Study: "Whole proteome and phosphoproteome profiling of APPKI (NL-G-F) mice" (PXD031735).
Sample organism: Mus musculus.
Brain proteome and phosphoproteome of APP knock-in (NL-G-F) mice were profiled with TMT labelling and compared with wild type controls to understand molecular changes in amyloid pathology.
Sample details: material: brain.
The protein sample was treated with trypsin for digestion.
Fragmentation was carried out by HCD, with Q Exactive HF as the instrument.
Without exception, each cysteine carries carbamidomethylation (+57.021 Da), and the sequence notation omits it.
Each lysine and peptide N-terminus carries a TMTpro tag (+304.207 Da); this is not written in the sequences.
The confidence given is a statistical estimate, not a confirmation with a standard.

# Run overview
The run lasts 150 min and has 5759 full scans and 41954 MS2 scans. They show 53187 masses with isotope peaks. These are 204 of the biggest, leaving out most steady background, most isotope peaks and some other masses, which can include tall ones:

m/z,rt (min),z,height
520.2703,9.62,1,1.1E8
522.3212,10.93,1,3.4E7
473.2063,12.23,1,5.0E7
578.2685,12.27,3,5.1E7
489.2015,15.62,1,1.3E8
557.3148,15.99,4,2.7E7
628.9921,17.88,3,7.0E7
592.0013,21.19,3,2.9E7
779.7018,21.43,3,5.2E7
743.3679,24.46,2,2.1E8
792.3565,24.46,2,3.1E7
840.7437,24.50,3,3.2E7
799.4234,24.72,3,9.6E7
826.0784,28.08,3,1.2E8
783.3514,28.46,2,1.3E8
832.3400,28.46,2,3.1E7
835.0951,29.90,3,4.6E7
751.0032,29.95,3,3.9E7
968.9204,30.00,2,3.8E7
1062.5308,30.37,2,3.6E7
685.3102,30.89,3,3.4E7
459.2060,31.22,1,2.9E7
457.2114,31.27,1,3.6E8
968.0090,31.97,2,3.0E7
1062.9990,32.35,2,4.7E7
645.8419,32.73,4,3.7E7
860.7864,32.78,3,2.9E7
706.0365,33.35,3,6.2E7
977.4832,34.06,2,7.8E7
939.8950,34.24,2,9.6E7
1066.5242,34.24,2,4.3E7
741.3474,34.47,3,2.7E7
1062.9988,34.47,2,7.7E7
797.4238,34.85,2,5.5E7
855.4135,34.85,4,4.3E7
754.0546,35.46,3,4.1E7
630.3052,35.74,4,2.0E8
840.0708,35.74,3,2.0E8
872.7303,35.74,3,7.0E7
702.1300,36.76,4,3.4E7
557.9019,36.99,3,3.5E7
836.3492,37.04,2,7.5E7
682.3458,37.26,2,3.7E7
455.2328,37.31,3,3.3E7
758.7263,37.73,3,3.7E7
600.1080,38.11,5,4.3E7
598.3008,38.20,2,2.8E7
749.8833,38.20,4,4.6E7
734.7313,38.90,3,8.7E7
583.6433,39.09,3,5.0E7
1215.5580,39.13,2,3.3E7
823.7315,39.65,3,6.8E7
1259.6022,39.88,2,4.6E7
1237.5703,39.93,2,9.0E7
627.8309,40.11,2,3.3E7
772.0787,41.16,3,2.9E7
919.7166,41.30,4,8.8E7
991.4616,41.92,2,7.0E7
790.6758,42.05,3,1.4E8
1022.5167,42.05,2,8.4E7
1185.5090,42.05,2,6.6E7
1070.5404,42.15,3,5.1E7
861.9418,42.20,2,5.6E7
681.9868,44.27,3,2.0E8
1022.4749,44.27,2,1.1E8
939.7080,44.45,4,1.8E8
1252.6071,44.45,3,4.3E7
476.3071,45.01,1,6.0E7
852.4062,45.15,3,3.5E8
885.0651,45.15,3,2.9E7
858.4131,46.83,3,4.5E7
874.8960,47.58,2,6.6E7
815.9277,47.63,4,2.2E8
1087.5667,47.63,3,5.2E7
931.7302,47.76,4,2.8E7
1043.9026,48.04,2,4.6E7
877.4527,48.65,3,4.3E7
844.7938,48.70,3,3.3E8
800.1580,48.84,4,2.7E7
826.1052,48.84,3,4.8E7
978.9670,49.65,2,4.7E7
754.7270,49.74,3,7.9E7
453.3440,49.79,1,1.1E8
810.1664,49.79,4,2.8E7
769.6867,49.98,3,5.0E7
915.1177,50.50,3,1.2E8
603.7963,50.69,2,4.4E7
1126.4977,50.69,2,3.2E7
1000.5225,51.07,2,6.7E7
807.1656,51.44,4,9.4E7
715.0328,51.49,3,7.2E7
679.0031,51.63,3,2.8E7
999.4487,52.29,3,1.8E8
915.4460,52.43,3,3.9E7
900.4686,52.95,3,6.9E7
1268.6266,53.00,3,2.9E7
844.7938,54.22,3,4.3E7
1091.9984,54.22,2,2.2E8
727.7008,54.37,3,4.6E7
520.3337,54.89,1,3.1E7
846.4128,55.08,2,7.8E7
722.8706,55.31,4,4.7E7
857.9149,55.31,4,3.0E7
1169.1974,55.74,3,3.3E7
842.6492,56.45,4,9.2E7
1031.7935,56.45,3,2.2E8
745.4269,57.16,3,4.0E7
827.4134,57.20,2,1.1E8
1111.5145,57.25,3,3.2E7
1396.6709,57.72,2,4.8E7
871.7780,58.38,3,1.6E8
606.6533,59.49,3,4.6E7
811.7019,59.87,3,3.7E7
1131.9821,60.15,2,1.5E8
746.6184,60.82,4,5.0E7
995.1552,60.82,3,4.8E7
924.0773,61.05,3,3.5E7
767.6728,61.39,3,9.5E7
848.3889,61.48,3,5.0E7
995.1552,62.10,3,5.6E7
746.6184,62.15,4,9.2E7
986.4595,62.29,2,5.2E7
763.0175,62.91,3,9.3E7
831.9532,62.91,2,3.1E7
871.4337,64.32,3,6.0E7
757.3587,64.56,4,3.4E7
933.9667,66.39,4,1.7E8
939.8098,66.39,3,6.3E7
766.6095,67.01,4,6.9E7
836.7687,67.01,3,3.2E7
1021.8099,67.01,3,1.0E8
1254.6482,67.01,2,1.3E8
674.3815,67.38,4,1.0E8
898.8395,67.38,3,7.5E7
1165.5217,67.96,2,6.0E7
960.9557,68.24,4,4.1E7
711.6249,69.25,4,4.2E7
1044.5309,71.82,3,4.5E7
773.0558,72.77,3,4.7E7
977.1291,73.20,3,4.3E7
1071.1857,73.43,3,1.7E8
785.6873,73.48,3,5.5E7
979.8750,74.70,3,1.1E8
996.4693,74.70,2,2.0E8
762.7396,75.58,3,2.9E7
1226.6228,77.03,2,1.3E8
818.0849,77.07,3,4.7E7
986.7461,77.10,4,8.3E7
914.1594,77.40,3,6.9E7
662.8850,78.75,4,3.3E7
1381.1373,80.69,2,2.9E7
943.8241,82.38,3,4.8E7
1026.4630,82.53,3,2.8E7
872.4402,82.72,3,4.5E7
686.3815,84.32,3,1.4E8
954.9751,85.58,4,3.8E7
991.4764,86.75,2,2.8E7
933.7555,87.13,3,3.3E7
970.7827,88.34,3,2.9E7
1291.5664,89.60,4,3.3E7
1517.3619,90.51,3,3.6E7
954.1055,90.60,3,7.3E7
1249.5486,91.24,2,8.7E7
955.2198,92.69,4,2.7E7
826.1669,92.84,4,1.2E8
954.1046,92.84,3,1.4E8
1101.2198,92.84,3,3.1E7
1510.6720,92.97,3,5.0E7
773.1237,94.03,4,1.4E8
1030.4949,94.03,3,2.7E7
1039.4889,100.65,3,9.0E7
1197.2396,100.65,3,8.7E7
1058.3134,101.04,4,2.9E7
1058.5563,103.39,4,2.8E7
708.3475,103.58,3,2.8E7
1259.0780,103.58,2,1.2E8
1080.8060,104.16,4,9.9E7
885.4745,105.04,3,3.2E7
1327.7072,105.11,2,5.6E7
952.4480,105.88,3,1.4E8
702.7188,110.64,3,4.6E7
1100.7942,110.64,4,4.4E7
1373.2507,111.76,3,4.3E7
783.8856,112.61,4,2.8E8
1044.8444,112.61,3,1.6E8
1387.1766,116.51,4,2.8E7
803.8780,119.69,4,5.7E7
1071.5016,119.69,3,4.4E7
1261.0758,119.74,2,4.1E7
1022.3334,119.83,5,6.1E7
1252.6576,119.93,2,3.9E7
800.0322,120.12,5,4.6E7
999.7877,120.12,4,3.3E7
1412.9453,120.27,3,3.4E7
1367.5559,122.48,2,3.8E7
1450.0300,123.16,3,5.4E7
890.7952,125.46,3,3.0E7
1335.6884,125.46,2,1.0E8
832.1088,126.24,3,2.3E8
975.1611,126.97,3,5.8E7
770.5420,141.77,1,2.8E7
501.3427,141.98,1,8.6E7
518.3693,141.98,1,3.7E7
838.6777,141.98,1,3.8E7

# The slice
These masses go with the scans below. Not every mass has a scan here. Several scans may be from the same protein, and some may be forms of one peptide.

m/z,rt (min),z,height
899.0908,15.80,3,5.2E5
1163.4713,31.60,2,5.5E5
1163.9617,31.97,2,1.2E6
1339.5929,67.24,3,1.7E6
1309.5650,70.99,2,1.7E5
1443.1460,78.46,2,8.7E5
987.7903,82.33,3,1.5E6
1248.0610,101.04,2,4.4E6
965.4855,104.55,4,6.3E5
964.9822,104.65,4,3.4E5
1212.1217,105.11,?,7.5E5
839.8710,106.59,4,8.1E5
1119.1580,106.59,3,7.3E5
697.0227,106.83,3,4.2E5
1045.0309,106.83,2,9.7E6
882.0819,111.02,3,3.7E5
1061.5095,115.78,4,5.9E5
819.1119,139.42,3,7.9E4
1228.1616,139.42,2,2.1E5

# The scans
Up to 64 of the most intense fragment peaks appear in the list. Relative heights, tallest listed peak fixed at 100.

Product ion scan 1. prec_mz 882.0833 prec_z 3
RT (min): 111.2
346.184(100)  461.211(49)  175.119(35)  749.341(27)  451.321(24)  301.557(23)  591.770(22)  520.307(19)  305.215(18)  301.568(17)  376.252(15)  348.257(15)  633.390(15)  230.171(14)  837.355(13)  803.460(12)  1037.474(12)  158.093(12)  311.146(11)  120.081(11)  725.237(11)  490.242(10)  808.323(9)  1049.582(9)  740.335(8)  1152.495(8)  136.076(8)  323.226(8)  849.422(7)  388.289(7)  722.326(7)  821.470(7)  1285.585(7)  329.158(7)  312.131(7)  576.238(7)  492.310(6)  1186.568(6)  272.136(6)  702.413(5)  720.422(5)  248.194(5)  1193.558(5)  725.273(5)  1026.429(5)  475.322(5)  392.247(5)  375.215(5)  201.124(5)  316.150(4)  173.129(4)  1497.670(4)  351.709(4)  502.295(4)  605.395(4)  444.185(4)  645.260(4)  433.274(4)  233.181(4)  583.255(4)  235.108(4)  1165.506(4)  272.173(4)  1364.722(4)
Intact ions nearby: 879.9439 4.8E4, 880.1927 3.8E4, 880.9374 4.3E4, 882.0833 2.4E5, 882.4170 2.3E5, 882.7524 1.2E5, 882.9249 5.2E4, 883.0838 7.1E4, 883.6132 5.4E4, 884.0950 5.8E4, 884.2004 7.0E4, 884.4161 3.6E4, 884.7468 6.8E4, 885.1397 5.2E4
Peptide call: AGSISTLDSLDFARYS[+79.9663]DDGNR (prob. 99%)
Source protein: RAB11-binding protein RELCH (Relch, Q148V7)
Matched peaks: 346.184 y3, 461.211 y4, 175.119 y1, 749.341 y13-H3PO4++, 591.770 y10-H3PO4++, 520.307 b3, 305.215 cleaved tag, 376.252 b1, 348.257 a1, 633.390 b4, 803.460 b6-H2O, 158.093 y1-NH3, 120.081 Imm-F, 490.242 int DFAR, 808.323 y7-H3PO4, 1049.582 b8, 136.076 Imm-Y, 849.422 precursor-H3PO4+++, 821.470 b6, 329.158 y3-NH3, 576.238 y5, 492.310 a3, 1186.568 b20-H3PO4++, 272.136 y2-NH3, 702.413 b5-H2O, 720.422 b5, 375.215 int FAR, 201.124 int SI, 316.150 int LDS, 173.129 int SI-CO, 1497.670 y13-H3PO4, 502.295 b3-H2O, 605.395 a4, 444.185 y4-NH3, 645.260 y6-H3PO4, 433.274 b2, 1364.722 b11

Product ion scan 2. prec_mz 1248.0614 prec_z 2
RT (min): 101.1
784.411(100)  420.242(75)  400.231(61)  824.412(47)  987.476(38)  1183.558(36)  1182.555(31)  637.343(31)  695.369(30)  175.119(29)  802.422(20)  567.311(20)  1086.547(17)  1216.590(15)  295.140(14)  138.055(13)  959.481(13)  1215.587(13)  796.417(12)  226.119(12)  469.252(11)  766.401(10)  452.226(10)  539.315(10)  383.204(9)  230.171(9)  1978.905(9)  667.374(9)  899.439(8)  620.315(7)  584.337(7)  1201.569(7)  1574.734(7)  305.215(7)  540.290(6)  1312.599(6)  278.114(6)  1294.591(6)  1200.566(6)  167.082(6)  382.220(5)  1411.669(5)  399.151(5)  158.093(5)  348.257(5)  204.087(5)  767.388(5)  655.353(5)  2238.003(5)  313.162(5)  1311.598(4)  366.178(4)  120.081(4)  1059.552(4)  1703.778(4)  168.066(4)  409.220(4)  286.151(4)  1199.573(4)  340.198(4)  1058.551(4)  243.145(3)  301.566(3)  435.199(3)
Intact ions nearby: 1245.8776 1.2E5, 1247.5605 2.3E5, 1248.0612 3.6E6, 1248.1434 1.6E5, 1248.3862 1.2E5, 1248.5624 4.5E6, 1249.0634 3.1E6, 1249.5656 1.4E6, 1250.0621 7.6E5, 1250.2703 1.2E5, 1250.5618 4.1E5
Peptide call: DFQEYVEPGEDFPAS[+79.9663]PQR (prob. 99%)
Source protein: Cytoplasmic dynein 1 light intermediate chain 1 (Dync1li1, Q8R1Q8)
Matched peaks: 784.411 y7-H3PO4, 420.242 b1, 400.231 y3, 824.412 b4, 987.476 b5, 1183.558 y11-H3PO4 isotope, 1182.555 y11-H3PO4, 637.343 y6-H3PO4, 695.369 b3, 175.119 y1, 567.311 b2, 1086.547 b6, 1216.590 b7 isotope, 959.481 a5, 1215.587 b7, 796.417 a4, 226.119 int PQ, 469.252 y4-H3PO4, 539.315 a2, 383.204 y3-NH3, 667.374 a3, 899.439 y8-H3PO4, 305.215 cleaved tag, 540.290 y5-H3PO4, 1312.599 y12-H3PO4 isotope, 382.220 y3-H2O, 399.151 int PGED, 158.093 y1-NH3, 1311.598 y12-H3PO4, 120.081 Imm-F, 1059.552 a6 isotope, 286.151 y2-NH3, 1058.551 a6

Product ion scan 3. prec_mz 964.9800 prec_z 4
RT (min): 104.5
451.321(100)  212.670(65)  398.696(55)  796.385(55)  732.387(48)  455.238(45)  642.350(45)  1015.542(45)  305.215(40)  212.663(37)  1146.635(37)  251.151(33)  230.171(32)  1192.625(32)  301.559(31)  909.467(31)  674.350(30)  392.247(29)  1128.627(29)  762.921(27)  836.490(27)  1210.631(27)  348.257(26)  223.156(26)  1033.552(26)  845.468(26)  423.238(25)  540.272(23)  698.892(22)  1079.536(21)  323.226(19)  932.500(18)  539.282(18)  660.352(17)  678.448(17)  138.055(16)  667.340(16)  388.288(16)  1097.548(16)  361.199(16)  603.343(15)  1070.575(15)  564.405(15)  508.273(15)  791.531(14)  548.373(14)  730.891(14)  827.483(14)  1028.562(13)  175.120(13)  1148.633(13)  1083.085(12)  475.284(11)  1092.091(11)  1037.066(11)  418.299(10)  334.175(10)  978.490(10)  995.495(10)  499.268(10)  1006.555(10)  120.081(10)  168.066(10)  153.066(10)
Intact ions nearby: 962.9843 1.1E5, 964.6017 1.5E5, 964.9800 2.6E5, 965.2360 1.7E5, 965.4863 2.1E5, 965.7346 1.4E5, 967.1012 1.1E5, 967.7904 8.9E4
Peptide call: SM[+15.9949]QELSTLHIQGSEQPSLTTS[+79.9663]RSS[+79.9663]LNLK (prob. 10%) or SM[+15.9949]QELSTLHIQGSEQPSLTTSRS[+79.9663]S[+79.9663]LNLK (prob. 10%) or SM[+15.9949]QELSTLHIQGSEQPSLTTS[+79.9663]RS[+79.9663]SLNLK (prob. 5%) or SM[+15.9949]QELSTLHIQGSEQPS[+79.9663]LTTSRSS[+79.9663]LNLK (prob. 5%) or something else (prob. 70%)
The site of the modification is ambiguous.
Source protein: A-type voltage-gated potassium channel KCND3 (Kcnd3, Q9Z0V1), if the peptide is right
Matched peaks under the best match: 451.321 y1, 796.385 b4, 732.387 b4-CH4SO, 305.215 cleaved tag, 1146.635 b8-CH4SO, 1192.625 b8-H2O, 909.467 b5, 674.350 b9++, 392.247 b1, 1210.631 b8, 1033.552 b7-CH4SO, 845.468 b5-CH4SO, 1079.536 b7-H2O, 932.500 b6-CH4SO, 539.282 b2, 678.448 y3, 667.340 b3, 1097.548 b7, 603.343 b3-CH4SO, 564.405 y2, 791.531 y4, 730.891 b10++, 475.284 b2-CH4SO, 978.490 b6-H2O, 995.495 b15++

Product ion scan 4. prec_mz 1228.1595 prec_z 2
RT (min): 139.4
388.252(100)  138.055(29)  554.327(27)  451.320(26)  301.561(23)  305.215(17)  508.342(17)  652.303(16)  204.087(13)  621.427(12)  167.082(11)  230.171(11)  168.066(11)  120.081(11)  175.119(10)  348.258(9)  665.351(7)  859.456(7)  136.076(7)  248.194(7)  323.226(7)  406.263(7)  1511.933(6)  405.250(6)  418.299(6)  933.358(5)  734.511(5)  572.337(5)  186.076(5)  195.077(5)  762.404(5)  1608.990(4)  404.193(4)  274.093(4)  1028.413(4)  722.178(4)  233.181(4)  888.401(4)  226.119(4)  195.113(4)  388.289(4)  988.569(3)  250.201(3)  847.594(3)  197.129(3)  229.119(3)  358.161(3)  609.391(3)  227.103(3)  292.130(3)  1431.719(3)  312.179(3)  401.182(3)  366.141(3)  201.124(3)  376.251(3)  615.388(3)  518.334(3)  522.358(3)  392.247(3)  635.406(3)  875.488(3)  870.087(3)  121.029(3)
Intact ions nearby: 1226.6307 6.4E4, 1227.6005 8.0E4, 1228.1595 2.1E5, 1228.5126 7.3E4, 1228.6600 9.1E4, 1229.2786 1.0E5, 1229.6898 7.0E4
Peptide call: T[+79.9663]PS[+79.9663]PPPPILEDIILGK (prob. 99%)
Source protein: Zinc finger CCCH domain-containing protein 13 (Zc3h13, E9Q784)
Matched peaks: 451.320 y1, 305.215 cleaved tag, 508.342 y2, 652.303 b3-H3PO4, 621.427 y3, 1511.933 y11, 734.511 y4, 1608.990 y12, 847.594 y5

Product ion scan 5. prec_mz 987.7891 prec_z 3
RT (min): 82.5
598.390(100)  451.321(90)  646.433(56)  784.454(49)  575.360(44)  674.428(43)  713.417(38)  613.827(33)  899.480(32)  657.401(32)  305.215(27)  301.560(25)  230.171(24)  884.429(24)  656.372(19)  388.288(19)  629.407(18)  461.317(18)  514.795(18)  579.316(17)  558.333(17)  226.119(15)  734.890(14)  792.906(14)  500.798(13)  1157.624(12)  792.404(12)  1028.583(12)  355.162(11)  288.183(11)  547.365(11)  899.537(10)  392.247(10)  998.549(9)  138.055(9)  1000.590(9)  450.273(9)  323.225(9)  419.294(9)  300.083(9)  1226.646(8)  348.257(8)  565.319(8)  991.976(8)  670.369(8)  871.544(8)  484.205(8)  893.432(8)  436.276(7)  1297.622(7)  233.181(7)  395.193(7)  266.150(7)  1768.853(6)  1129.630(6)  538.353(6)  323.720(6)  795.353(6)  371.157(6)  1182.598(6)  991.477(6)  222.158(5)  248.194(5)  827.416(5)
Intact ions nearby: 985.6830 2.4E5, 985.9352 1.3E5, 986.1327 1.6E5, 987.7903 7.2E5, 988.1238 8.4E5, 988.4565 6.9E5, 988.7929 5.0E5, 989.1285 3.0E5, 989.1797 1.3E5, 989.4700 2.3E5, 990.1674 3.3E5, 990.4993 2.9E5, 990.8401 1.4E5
Peptide call: RNVPQEES[+79.9663]LEDS[+79.9663]DVDADFK (prob. 99%)
Source protein: Importin subunit alpha-4 (Kpna3, O35344)
Matched peaks: 598.390 y2, 451.321 y1, 646.433 a3, 784.454 y4, 575.360 b2, 674.428 b3, 713.417 y3, 613.827 b8-H3PO4++, 899.480 y5, 657.401 b3-NH3, 305.215 cleaved tag, 461.317 b1, 514.795 b6++, 579.316 b7++, 558.333 b2-NH3, 226.119 int PQ, 734.890 b10-H3PO4++, 792.906 b11-H3PO4++ isotope, 1157.624 b7, 792.404 b11-H3PO4++, 1028.583 b6, 355.162 int PQE, 288.183 b2++, 547.365 a2, 899.537 b5, 998.549 y6, 1000.590 a6, 450.273 b5++, 1226.646 b8-H3PO4, 670.369 b9-H3PO4++, 871.544 a5, 484.205 int PQEE, 1297.622 y9-H3PO4, 1129.630 a7, 1182.598 y8-H3PO4

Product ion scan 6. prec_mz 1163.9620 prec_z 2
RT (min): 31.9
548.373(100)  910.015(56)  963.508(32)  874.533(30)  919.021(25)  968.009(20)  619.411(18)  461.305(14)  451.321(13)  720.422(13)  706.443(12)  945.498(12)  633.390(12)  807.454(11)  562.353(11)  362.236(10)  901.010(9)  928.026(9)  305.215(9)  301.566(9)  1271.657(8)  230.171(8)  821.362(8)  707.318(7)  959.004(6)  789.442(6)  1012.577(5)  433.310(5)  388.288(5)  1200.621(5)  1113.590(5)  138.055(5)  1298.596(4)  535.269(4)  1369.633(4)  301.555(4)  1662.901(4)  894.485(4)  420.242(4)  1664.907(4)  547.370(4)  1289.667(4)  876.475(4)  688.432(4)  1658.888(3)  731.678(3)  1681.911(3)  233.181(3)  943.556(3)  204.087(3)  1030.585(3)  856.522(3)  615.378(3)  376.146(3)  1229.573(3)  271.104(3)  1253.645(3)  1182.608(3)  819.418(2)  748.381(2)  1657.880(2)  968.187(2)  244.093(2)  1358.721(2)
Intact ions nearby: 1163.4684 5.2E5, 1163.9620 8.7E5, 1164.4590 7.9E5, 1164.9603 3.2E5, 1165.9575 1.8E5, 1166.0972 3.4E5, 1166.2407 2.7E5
Peptide call: DDGDNPET[+79.9663]IM[+15.9949]SSGN[+0.9840]VNSSS (prob. 25%) or something else (prob. 75%)
Source protein: Sphingosine 1-phosphate receptor 1 (S1pr1, O08530), if the peptide is right
Matched peaks: 305.215 cleaved tag, 821.362 b5, 707.318 b4, 535.269 b2, 420.242 b1, 376.146 y4-H2O

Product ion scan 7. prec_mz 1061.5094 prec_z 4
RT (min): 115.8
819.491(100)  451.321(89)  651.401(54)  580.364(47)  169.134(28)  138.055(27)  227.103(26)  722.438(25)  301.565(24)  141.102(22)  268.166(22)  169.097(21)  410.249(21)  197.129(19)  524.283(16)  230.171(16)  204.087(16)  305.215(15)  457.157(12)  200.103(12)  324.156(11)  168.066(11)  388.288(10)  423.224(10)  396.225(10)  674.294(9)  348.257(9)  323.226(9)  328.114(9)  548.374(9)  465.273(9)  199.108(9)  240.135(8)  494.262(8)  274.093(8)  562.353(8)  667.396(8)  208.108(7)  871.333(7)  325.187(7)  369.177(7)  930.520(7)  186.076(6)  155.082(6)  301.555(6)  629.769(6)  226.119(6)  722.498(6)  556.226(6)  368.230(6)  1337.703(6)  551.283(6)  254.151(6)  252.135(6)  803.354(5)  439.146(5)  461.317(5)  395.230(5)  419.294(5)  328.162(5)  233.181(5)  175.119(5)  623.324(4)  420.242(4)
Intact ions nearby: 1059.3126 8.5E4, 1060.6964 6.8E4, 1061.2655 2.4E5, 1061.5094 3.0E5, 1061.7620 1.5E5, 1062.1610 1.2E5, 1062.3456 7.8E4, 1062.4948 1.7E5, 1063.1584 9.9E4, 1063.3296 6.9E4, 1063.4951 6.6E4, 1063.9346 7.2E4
Peptide call: RHS[+79.9663]SSGS[+79.9663]LAWAPDDEVEADVVPEPVAGAQPAAEK via the M+2 peak (prob. 15%) or RHS[+79.9663]SS[+79.9663]GSLAWAPDDEVEADVVPEPVAGAQPAAEK via the M+2 peak (prob. 10%) or RHS[+79.9663]S[+79.9663]SGSLAWAPDDEVEADVVPEPVAGAQPAAEK via the M+2 peak (prob. 10%) or RHSSS[+79.9663]GS[+79.9663]LAWAPDDEVEADVVPEPVAGAQPAAEK via the M+2 peak (prob. 10%) or something else (prob. 55%)
The site of the modification is ambiguous.
Source protein: Arf-GAP with GTPase, ANK repeat and PH domain-containing protein 1 (Agap1, E9Q3K3), if the peptide is right
Matched peaks under the best match: 819.491 y5, 451.321 y1, 651.401 y3, 580.364 y2, 169.134 int VP-CO, 227.103 int PE, 722.438 y4, 141.102 int AP-CO, 268.166 int PVA, 169.097 int AP, 410.249 y5++, 197.129 int VP, 524.283 int PVAGAQ, 305.215 cleaved tag, 457.157 int PDDE, 200.103 int AQ, 324.156 int PEP, 423.224 int VPEP, 396.225 int PVAGA, 674.294 b9++, 328.114 int PDD, 465.273 y6-H2O++, 199.108 int PE-CO, 240.135 int PAA, 494.262 int PEPVA, 562.353 y2-H2O, 667.396 b3-H3PO4, 325.187 int PVAG, 369.177 int PAAE, 930.520 y6-NH3, 629.769 b8-H2O++, 226.119 int QP, 556.226 int PDDEV, 551.283 int PEPVAG, 461.317 b1, 328.162 int AGAQ

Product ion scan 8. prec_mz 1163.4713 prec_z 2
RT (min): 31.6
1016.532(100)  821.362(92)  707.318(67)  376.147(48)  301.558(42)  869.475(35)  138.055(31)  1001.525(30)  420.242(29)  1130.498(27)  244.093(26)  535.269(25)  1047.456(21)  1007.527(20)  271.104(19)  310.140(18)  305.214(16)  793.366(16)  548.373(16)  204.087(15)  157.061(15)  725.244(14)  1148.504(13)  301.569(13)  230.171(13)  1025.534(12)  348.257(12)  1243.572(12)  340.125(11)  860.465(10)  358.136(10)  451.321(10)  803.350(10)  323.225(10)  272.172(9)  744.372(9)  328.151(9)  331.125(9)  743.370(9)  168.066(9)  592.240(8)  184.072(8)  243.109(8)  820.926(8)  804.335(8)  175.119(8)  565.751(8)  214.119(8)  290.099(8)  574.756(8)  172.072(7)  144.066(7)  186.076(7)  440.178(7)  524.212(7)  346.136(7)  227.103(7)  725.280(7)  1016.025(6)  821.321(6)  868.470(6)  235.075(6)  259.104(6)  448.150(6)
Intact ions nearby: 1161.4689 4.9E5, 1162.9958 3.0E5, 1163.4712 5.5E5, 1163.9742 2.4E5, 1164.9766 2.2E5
Peptide call: DDGDNPETIM[+15.9949]SSGNVNS[+79.9663]SS (prob. 50%) or DDGDNPETIM[+15.9949]SSGNVNSS[+79.9663]S (prob. 20%) or DDGDNPETIM[+15.9949]S[+79.9663]SGNVNSSS (prob. 10%) or DDGDNPETIM[+15.9949]SS[+79.9663]GNVNSSS (prob. 5%) or something else (prob. 15%)
The site of the modification is ambiguous.
Source protein: Sphingosine 1-phosphate receptor 1 (S1pr1, O08530)
Matched peaks under the best match: 821.362 b5, 707.318 b4, 376.147 y4-H3PO4, 420.242 b1, 1130.498 b8-H2O, 535.269 b2, 1047.456 b7, 310.140 int PET-H2O, 305.214 cleaved tag, 793.366 a5, 1148.504 b8, 1243.572 b9-H2O, 803.350 b5-H2O, 328.151 int PET, 804.335 b5-NH3, 346.136 int SSGN, 259.104 int SGN

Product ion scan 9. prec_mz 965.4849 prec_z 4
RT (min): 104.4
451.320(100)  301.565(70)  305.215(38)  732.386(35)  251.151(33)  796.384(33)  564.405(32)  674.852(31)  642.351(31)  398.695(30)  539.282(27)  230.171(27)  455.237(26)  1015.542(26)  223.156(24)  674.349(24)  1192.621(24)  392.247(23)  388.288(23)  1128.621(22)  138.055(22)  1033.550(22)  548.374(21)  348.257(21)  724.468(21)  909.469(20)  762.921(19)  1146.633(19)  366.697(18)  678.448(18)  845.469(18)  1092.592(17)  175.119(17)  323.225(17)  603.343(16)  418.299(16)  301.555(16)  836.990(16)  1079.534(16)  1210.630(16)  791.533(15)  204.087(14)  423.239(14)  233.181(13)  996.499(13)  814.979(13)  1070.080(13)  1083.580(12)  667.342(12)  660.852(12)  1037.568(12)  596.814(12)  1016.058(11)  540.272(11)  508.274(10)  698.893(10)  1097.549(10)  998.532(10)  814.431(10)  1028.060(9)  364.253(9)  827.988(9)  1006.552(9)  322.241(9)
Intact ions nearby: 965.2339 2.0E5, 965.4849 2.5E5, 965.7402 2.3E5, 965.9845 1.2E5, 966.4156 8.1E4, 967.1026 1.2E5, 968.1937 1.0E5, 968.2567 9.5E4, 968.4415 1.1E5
Peptide call: not identified

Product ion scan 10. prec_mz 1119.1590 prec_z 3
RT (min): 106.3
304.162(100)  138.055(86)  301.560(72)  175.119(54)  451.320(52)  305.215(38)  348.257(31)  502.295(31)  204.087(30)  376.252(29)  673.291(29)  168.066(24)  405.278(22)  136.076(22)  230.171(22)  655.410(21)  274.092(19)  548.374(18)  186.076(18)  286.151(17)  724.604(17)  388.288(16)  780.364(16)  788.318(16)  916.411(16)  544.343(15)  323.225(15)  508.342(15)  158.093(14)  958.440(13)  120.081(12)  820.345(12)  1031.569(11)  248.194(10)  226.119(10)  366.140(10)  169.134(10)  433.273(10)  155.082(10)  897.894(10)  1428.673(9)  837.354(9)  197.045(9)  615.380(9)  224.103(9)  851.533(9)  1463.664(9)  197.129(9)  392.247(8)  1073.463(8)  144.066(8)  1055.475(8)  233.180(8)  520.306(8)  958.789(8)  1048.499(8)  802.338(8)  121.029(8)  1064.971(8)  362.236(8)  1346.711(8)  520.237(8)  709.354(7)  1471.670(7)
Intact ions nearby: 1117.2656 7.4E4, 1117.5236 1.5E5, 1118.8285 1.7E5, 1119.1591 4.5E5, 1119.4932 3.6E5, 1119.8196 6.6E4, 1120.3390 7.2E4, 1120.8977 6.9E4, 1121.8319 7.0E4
Peptide call: AGSIS[+79.9663]TLDSLDFARYSDDGNRET[+79.9663]DER via the M+1 peak (prob. 30%) or AGS[+79.9663]ISTLDSLDFARYSDDGNRET[+79.9663]DER via the M+1 peak (prob. 10%) or AGSIST[+79.9663]LDSLDFARYSDDGNRET[+79.9663]DER via the M+1 peak (prob. 10%) or AGSIS[+79.9663]TLDSLDFARYS[+79.9663]DDGNRETDER via the M+1 peak (prob. 10%) or something else (prob. 40%)
The site of the modification is ambiguous.
Source protein: RAB11-binding protein RELCH (Relch, Q148V7), if the peptide is right
Matched peaks under the best match: 304.162 y2, 175.119 y1, 305.215 cleaved tag, 348.257 a1, 502.295 b3-H2O, 376.252 b1, 405.278 a2, 136.076 Imm-Y, 286.151 y2-H2O, 158.093 y1-NH3, 958.440 y8-H3PO4, 120.081 Imm-F, 1031.569 b8-H3PO4, 433.273 b2, 615.380 b4-H2O, 1073.463 y9-H3PO4, 520.306 b3, 1346.711 b11-H3PO4

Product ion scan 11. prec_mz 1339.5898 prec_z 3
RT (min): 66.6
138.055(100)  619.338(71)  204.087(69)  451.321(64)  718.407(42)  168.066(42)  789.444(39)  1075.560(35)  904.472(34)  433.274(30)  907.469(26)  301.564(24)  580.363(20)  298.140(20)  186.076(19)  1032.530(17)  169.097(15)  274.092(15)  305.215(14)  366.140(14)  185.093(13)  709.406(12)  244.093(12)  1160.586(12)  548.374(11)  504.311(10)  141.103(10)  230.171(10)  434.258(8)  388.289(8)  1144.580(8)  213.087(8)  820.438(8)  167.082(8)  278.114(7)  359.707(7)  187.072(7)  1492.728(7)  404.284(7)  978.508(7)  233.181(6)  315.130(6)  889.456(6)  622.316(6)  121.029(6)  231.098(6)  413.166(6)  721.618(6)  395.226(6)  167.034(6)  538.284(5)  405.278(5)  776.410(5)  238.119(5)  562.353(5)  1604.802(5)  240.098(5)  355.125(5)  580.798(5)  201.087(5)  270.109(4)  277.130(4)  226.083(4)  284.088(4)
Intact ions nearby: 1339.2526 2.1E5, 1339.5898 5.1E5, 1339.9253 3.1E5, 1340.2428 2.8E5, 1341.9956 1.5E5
Peptide call: ENAERLMDDNDSENNQESMPSLS[+79.9663]FRQTMWR via the M+2 peak (prob. 5%) or ENAERLMDDNDS[+79.9663]ENNQESMPSLSFRQTMWR via the M+2 peak (prob. 5%) or ENAERLMDDNDSENNQESMPS[+79.9663]LSFRQTMWR via the M+2 peak (prob. 5%) or ENAERLMDDNDSENNQESMPSLSFRQT[+79.9663]MWR via the M+2 peak (prob. 5%) or something else (prob. 80%)
The site of the modification is ambiguous.
Source protein: A-type voltage-gated potassium channel KCND3 (Kcnd3, Q9Z0V1), if the peptide is right
Matched peaks under the best match: 619.338 b3, 904.472 b5, 305.215 cleaved tag, 434.258 b1, 1492.728 b10

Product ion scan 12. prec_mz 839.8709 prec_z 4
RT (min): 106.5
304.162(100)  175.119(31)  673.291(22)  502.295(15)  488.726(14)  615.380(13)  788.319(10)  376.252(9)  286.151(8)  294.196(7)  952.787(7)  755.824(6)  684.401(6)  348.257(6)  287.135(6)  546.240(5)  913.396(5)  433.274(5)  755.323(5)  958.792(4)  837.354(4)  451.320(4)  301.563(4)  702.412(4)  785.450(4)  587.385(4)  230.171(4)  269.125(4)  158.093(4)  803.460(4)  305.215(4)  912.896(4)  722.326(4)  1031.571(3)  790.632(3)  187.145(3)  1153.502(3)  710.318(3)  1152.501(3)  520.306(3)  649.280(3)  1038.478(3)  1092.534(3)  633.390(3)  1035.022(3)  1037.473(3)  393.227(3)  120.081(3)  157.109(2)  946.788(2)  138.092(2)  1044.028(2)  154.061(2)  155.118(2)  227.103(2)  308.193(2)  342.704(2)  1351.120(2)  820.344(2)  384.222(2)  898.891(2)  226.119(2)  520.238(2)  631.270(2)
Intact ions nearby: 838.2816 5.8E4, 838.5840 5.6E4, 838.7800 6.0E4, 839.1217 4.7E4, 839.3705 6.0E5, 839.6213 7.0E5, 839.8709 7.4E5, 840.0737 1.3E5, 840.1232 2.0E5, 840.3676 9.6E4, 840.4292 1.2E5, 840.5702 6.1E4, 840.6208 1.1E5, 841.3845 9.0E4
Peptide call: AGSIS[+79.9663]TLDSLDFARYS[+79.9663]DDGNRETDER via the M+2 peak (prob. 30%) or AGSIS[+79.9663]TLDS[+79.9663]LDFARYSDDGNRETDER via the M+2 peak (prob. 25%) or AGSIS[+79.9663]TLDSLDFARY[+79.9663]SDDGNRETDER via the M+2 peak (prob. 20%) or AGSIST[+79.9663]LDSLDFARYS[+79.9663]DDGNRETDER via the M+2 peak (prob. 5%) or something else (prob. 20%)
The site of the modification is ambiguous.
Source protein: RAB11-binding protein RELCH (Relch, Q148V7), if the peptide is right
Matched peaks under the best match: 304.162 y2, 175.119 y1, 502.295 b3-H2O, 488.726 y8++, 615.380 b4-H2O, 376.252 b1, 286.151 y2-H2O, 348.257 a1, 287.135 y2-NH3, 546.240 y9++, 433.274 b2, 702.412 b5-H3PO4, 158.093 y1-NH3, 803.460 b6-H3PO4, 305.215 cleaved tag, 1031.571 b8-H3PO4, 520.306 b3, 649.280 y5, 633.390 b4, 120.081 Imm-F, 157.109 y1-H2O, 520.238 y4, 631.270 y5-H2O

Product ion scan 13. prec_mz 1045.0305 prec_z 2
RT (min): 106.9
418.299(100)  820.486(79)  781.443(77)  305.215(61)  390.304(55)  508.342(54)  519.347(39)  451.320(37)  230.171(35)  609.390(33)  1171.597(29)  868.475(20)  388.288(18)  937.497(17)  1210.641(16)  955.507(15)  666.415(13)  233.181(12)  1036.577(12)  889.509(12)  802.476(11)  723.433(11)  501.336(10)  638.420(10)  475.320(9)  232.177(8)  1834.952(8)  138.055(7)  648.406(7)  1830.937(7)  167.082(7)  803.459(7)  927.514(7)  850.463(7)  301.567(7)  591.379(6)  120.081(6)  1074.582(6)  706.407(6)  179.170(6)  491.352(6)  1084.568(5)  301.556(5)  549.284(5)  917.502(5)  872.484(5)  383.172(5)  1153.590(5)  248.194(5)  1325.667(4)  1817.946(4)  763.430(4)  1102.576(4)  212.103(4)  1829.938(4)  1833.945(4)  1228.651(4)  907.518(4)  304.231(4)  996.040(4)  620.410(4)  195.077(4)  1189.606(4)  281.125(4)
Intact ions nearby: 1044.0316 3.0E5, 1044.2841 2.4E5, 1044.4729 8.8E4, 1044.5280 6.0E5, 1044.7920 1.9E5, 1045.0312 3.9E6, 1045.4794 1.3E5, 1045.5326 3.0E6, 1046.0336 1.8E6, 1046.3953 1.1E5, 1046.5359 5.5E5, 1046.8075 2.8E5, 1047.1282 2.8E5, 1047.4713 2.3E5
Peptide call: LTFDSSFS[+79.9663]PNTGK (prob. 99%)
Source protein: Non-selective voltage-gated ion channel VDAC1 (Vdac1, Q60932)
Matched peaks: 418.299 b1, 820.486 y5, 781.443 b4, 305.215 cleaved tag, 390.304 a1, 508.342 y2, 519.347 b2, 451.320 y1, 609.390 y3, 1171.597 b8-H3PO4, 868.475 b5, 937.497 b6-H2O, 1210.641 y9-H3PO4, 955.507 b6, 666.415 b3, 1036.577 y7-H3PO4, 889.509 y6-H3PO4, 802.476 y5-H2O, 723.433 y4, 501.336 b2-H2O, 638.420 a3, 648.406 b3-H2O, 803.459 y5-NH3, 927.514 a6, 850.463 b5-H2O, 591.379 y3-H2O, 120.081 Imm-F, 1074.582 a7, 706.407 y4-NH3, 491.352 a2, 1084.568 b7-H2O, 1325.667 y10-H3PO4, 763.430 b4-H2O, 1102.576 b7, 212.103 int PN, 996.040 precursor-H3PO4++

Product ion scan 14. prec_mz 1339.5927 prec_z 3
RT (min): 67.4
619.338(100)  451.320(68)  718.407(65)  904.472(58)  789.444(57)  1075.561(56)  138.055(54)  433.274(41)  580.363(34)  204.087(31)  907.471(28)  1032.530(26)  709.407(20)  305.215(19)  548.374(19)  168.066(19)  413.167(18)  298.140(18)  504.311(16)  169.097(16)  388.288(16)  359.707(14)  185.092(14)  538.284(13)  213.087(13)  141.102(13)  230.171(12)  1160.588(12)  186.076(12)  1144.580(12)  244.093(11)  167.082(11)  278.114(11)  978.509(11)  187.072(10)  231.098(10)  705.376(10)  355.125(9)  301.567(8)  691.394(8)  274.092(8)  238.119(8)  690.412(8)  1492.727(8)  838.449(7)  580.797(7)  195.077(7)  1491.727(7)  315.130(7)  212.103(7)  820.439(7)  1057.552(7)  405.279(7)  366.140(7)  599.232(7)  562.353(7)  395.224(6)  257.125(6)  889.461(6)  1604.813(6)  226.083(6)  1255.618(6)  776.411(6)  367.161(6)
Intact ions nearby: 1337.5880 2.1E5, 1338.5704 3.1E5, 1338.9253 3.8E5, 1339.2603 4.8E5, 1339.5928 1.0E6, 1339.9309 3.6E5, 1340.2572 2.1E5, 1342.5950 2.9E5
Peptide call: ENAERLMDDNDS[+79.9663]ENNQESMPSLSFRQTMWR via the M+2 peak (prob. 10%) or ENAERLMDDNDSENNQESMPSLS[+79.9663]FRQTMWR via the M+2 peak (prob. 5%) or ENAERLMDDNDSENNQESMPS[+79.9663]LSFRQTMWR via the M+2 peak (prob. 5%) or ENAERLMDDNDSENNQESMPSLSFRQT[+79.9663]MWR via the M+2 peak (prob. 5%) or something else (prob. 75%)
The site of the modification is ambiguous.
Source protein: A-type voltage-gated potassium channel KCND3 (Kcnd3, Q9Z0V1), if the peptide is right
Matched peaks under the best match: 619.338 b3, 904.472 b5, 305.215 cleaved tag, 1492.727 b10

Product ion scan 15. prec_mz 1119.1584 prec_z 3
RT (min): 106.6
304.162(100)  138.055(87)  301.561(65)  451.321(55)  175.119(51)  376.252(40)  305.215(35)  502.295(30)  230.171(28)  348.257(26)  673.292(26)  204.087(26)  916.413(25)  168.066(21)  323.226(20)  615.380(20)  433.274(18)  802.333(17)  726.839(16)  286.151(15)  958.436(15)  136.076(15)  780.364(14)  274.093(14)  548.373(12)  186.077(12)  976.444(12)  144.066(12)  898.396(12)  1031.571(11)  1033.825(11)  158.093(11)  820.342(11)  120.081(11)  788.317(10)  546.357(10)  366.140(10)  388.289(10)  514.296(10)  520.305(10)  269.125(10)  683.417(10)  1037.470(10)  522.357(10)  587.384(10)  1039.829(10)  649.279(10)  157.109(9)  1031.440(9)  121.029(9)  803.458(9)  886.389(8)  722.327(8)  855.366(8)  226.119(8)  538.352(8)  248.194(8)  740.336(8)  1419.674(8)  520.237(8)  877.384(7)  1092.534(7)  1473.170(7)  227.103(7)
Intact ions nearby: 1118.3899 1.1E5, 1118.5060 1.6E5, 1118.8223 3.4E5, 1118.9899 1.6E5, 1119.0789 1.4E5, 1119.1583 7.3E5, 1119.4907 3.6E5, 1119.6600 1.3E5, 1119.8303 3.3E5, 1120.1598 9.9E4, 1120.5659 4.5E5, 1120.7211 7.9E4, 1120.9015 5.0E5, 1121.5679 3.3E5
Peptide call: AGSIS[+79.9663]TLDS[+79.9663]LDFARYSDDGNRETDER via the M+1 peak (prob. 20%) or AGS[+79.9663]ISTLDS[+79.9663]LDFARYSDDGNRETDER via the M+1 peak (prob. 15%) or AGSIS[+79.9663]TLDSLDFARYS[+79.9663]DDGNRETDER via the M+1 peak (prob. 10%) or AGSIST[+79.9663]LDS[+79.9663]LDFARYSDDGNRETDER via the M+1 peak (prob. 10%) or something else (prob. 45%)
The site of the modification is ambiguous.
Source protein: RAB11-binding protein RELCH (Relch, Q148V7), if the peptide is right
Matched peaks under the best match: 304.162 y2, 175.119 y1, 376.252 b1, 305.215 cleaved tag, 502.295 b3-H2O, 348.257 a1, 615.380 b4-H2O, 433.274 b2, 286.151 y2-H2O, 958.436 y8-H2O, 136.076 Imm-Y, 976.444 y8, 1031.571 b8-H3PO4, 158.093 y1-NH3, 120.081 Imm-F, 520.305 b3, 649.279 y5, 157.109 y1-H2O, 803.458 b6-H3PO4, 520.237 y4

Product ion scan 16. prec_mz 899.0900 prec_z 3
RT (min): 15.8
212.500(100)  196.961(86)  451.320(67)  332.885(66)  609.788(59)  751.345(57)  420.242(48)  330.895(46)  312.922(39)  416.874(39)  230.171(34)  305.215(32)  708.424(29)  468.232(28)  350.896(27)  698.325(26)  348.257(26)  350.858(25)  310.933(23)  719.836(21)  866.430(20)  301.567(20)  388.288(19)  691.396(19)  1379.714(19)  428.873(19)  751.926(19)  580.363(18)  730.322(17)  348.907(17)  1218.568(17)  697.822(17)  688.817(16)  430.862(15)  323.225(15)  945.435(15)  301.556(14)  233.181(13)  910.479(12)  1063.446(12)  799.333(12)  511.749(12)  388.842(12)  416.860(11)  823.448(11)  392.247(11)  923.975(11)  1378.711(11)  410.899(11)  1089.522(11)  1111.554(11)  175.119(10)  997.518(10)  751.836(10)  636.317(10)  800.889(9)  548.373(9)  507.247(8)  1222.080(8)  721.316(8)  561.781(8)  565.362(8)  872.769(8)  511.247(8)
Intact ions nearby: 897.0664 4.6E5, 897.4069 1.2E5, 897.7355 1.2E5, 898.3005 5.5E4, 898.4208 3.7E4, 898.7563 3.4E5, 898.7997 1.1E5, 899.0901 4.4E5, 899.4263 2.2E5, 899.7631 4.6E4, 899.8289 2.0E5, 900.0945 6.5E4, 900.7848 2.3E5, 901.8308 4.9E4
Peptide call: DSEDNRQS[+79.9663]PAVNSSDQEK via the M+1 peak (prob. 95%)
Source protein: RAB11-binding protein RELCH (Relch, Q148V7)
Matched peaks: 451.320 y1, 609.788 b8-H3PO4++, 751.345 b4, 420.242 b1, 305.215 cleaved tag, 708.424 y3, 691.396 y3-NH3, 1379.714 y10 isotope, 580.363 y2, 1218.568 b8-H3PO4, 910.479 y5, 511.749 b6++ isotope, 823.448 y4, 392.247 a1, 1378.711 y10, 1111.554 y7, 997.518 y6, 636.317 b3, 511.247 b6++

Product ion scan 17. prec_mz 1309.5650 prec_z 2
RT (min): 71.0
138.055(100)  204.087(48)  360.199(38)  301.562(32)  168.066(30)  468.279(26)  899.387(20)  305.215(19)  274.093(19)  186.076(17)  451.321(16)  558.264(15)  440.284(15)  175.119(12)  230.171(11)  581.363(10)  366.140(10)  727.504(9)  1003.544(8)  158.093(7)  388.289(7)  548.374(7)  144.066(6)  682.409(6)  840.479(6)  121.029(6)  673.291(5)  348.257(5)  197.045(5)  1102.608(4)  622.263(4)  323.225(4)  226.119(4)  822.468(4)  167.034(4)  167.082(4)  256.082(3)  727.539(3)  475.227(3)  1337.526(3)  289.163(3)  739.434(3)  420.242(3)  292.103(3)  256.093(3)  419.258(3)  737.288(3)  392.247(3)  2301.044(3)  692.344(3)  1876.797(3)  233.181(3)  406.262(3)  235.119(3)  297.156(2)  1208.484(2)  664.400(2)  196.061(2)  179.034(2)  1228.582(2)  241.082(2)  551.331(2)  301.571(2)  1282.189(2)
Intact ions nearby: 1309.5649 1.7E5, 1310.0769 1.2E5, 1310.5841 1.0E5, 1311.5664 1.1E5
Peptide call: YLTGTYVQEES[+79.9663]PEDM[+15.9949]DAGGR (prob. 99%)
Source protein: Arf-GAP with GTPase, ANK repeat and PH domain-containing protein 1 (Agap1, E9Q3K3)
Matched peaks: 360.199 y4, 468.279 b1, 899.387 y9-CH4SO, 305.215 cleaved tag, 558.264 y6-CH4SO, 440.284 a1, 175.119 y1, 581.363 b2, 1003.544 b6, 158.093 y1-NH3, 682.409 b3, 840.479 b5, 673.291 y7-CH4SO, 1102.608 b7, 622.263 y6, 822.468 b5-H2O, 475.227 y5, 289.163 y3, 739.434 b4, 737.288 y7, 664.400 b3-H2O

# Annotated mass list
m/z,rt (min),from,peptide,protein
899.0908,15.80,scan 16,DSEDNRQS[+79.9663]PAVNSSDQEK via the M+1 peak,Relch
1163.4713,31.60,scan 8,DDGDNPETIM[+15.9949]SSGNVNS[+79.9663]SS (site uncertain),S1pr1
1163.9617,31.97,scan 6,DDGDNPET[+79.9663]IM[+15.9949]SSGN[+0.9840]VNSSS (only a guess),"S1pr1, if the peptide is right"
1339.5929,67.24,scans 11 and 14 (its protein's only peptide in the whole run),ENAERLMDDNDS[+79.9663]ENNQESMPSLSFRQTMWR via the M+2 peak (only a guess),"Kcnd3, if the peptide is right (rests on one peptide)"
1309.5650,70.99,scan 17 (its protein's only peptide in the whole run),YLTGTYVQEES[+79.9663]PEDM[+15.9949]DAGGR,Agap1 (rests on one peptide)
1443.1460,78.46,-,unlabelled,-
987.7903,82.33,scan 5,RNVPQEES[+79.9663]LEDS[+79.9663]DVDADFK,Kpna3
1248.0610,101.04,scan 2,DFQEYVEPGEDFPAS[+79.9663]PQR,Dync1li1
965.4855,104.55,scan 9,unlabelled,-
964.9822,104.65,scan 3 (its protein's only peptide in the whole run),SM[+15.9949]QELSTLHIQGSEQPSLTTS[+79.9663]RSS[+79.9663]LNLK (only a guess),"Kcnd3, if the peptide is right (rests on one peptide)"
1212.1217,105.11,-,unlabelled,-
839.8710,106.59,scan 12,AGSIS[+79.9663]TLDSLDFARYS[+79.9663]DDGNRETDER via the M+2 peak (only a guess),"Relch, if the peptide is right"
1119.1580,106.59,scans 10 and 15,AGSIS[+79.9663]TLDSLDFARYSDDGNRET[+79.9663]DER via the M+1 peak (only a guess),"Relch, if the peptide is right"
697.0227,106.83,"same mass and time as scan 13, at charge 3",LTFDSSFS[+79.9663]PNTGK,Vdac1
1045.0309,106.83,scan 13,LTFDSSFS[+79.9663]PNTGK,Vdac1
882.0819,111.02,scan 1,AGSISTLDSLDFARYS[+79.9663]DDGNR,Relch
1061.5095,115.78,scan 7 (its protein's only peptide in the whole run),RHS[+79.9663]SSGS[+79.9663]LAWAPDDEVEADVVPEPVAGAQPAAEK via the M+2 peak (only a guess),"Agap1, if the peptide is right (rests on one peptide)"
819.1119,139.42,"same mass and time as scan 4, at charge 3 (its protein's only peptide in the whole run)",T[+79.9663]PS[+79.9663]PPPPILEDIILGK,Zc3h13 (rests on one peptide)
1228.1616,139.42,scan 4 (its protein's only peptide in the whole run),T[+79.9663]PS[+79.9663]PPPPILEDIILGK,Zc3h13 (rests on one peptide)

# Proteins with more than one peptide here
- Scans 1 and 16: 2 peptides of RAB11-binding protein RELCH (Relch, Q148V7). These scans cover residues 178-198 and 415-432 of its 1216 residues. Scans 10, 12 and 15 may belong here too.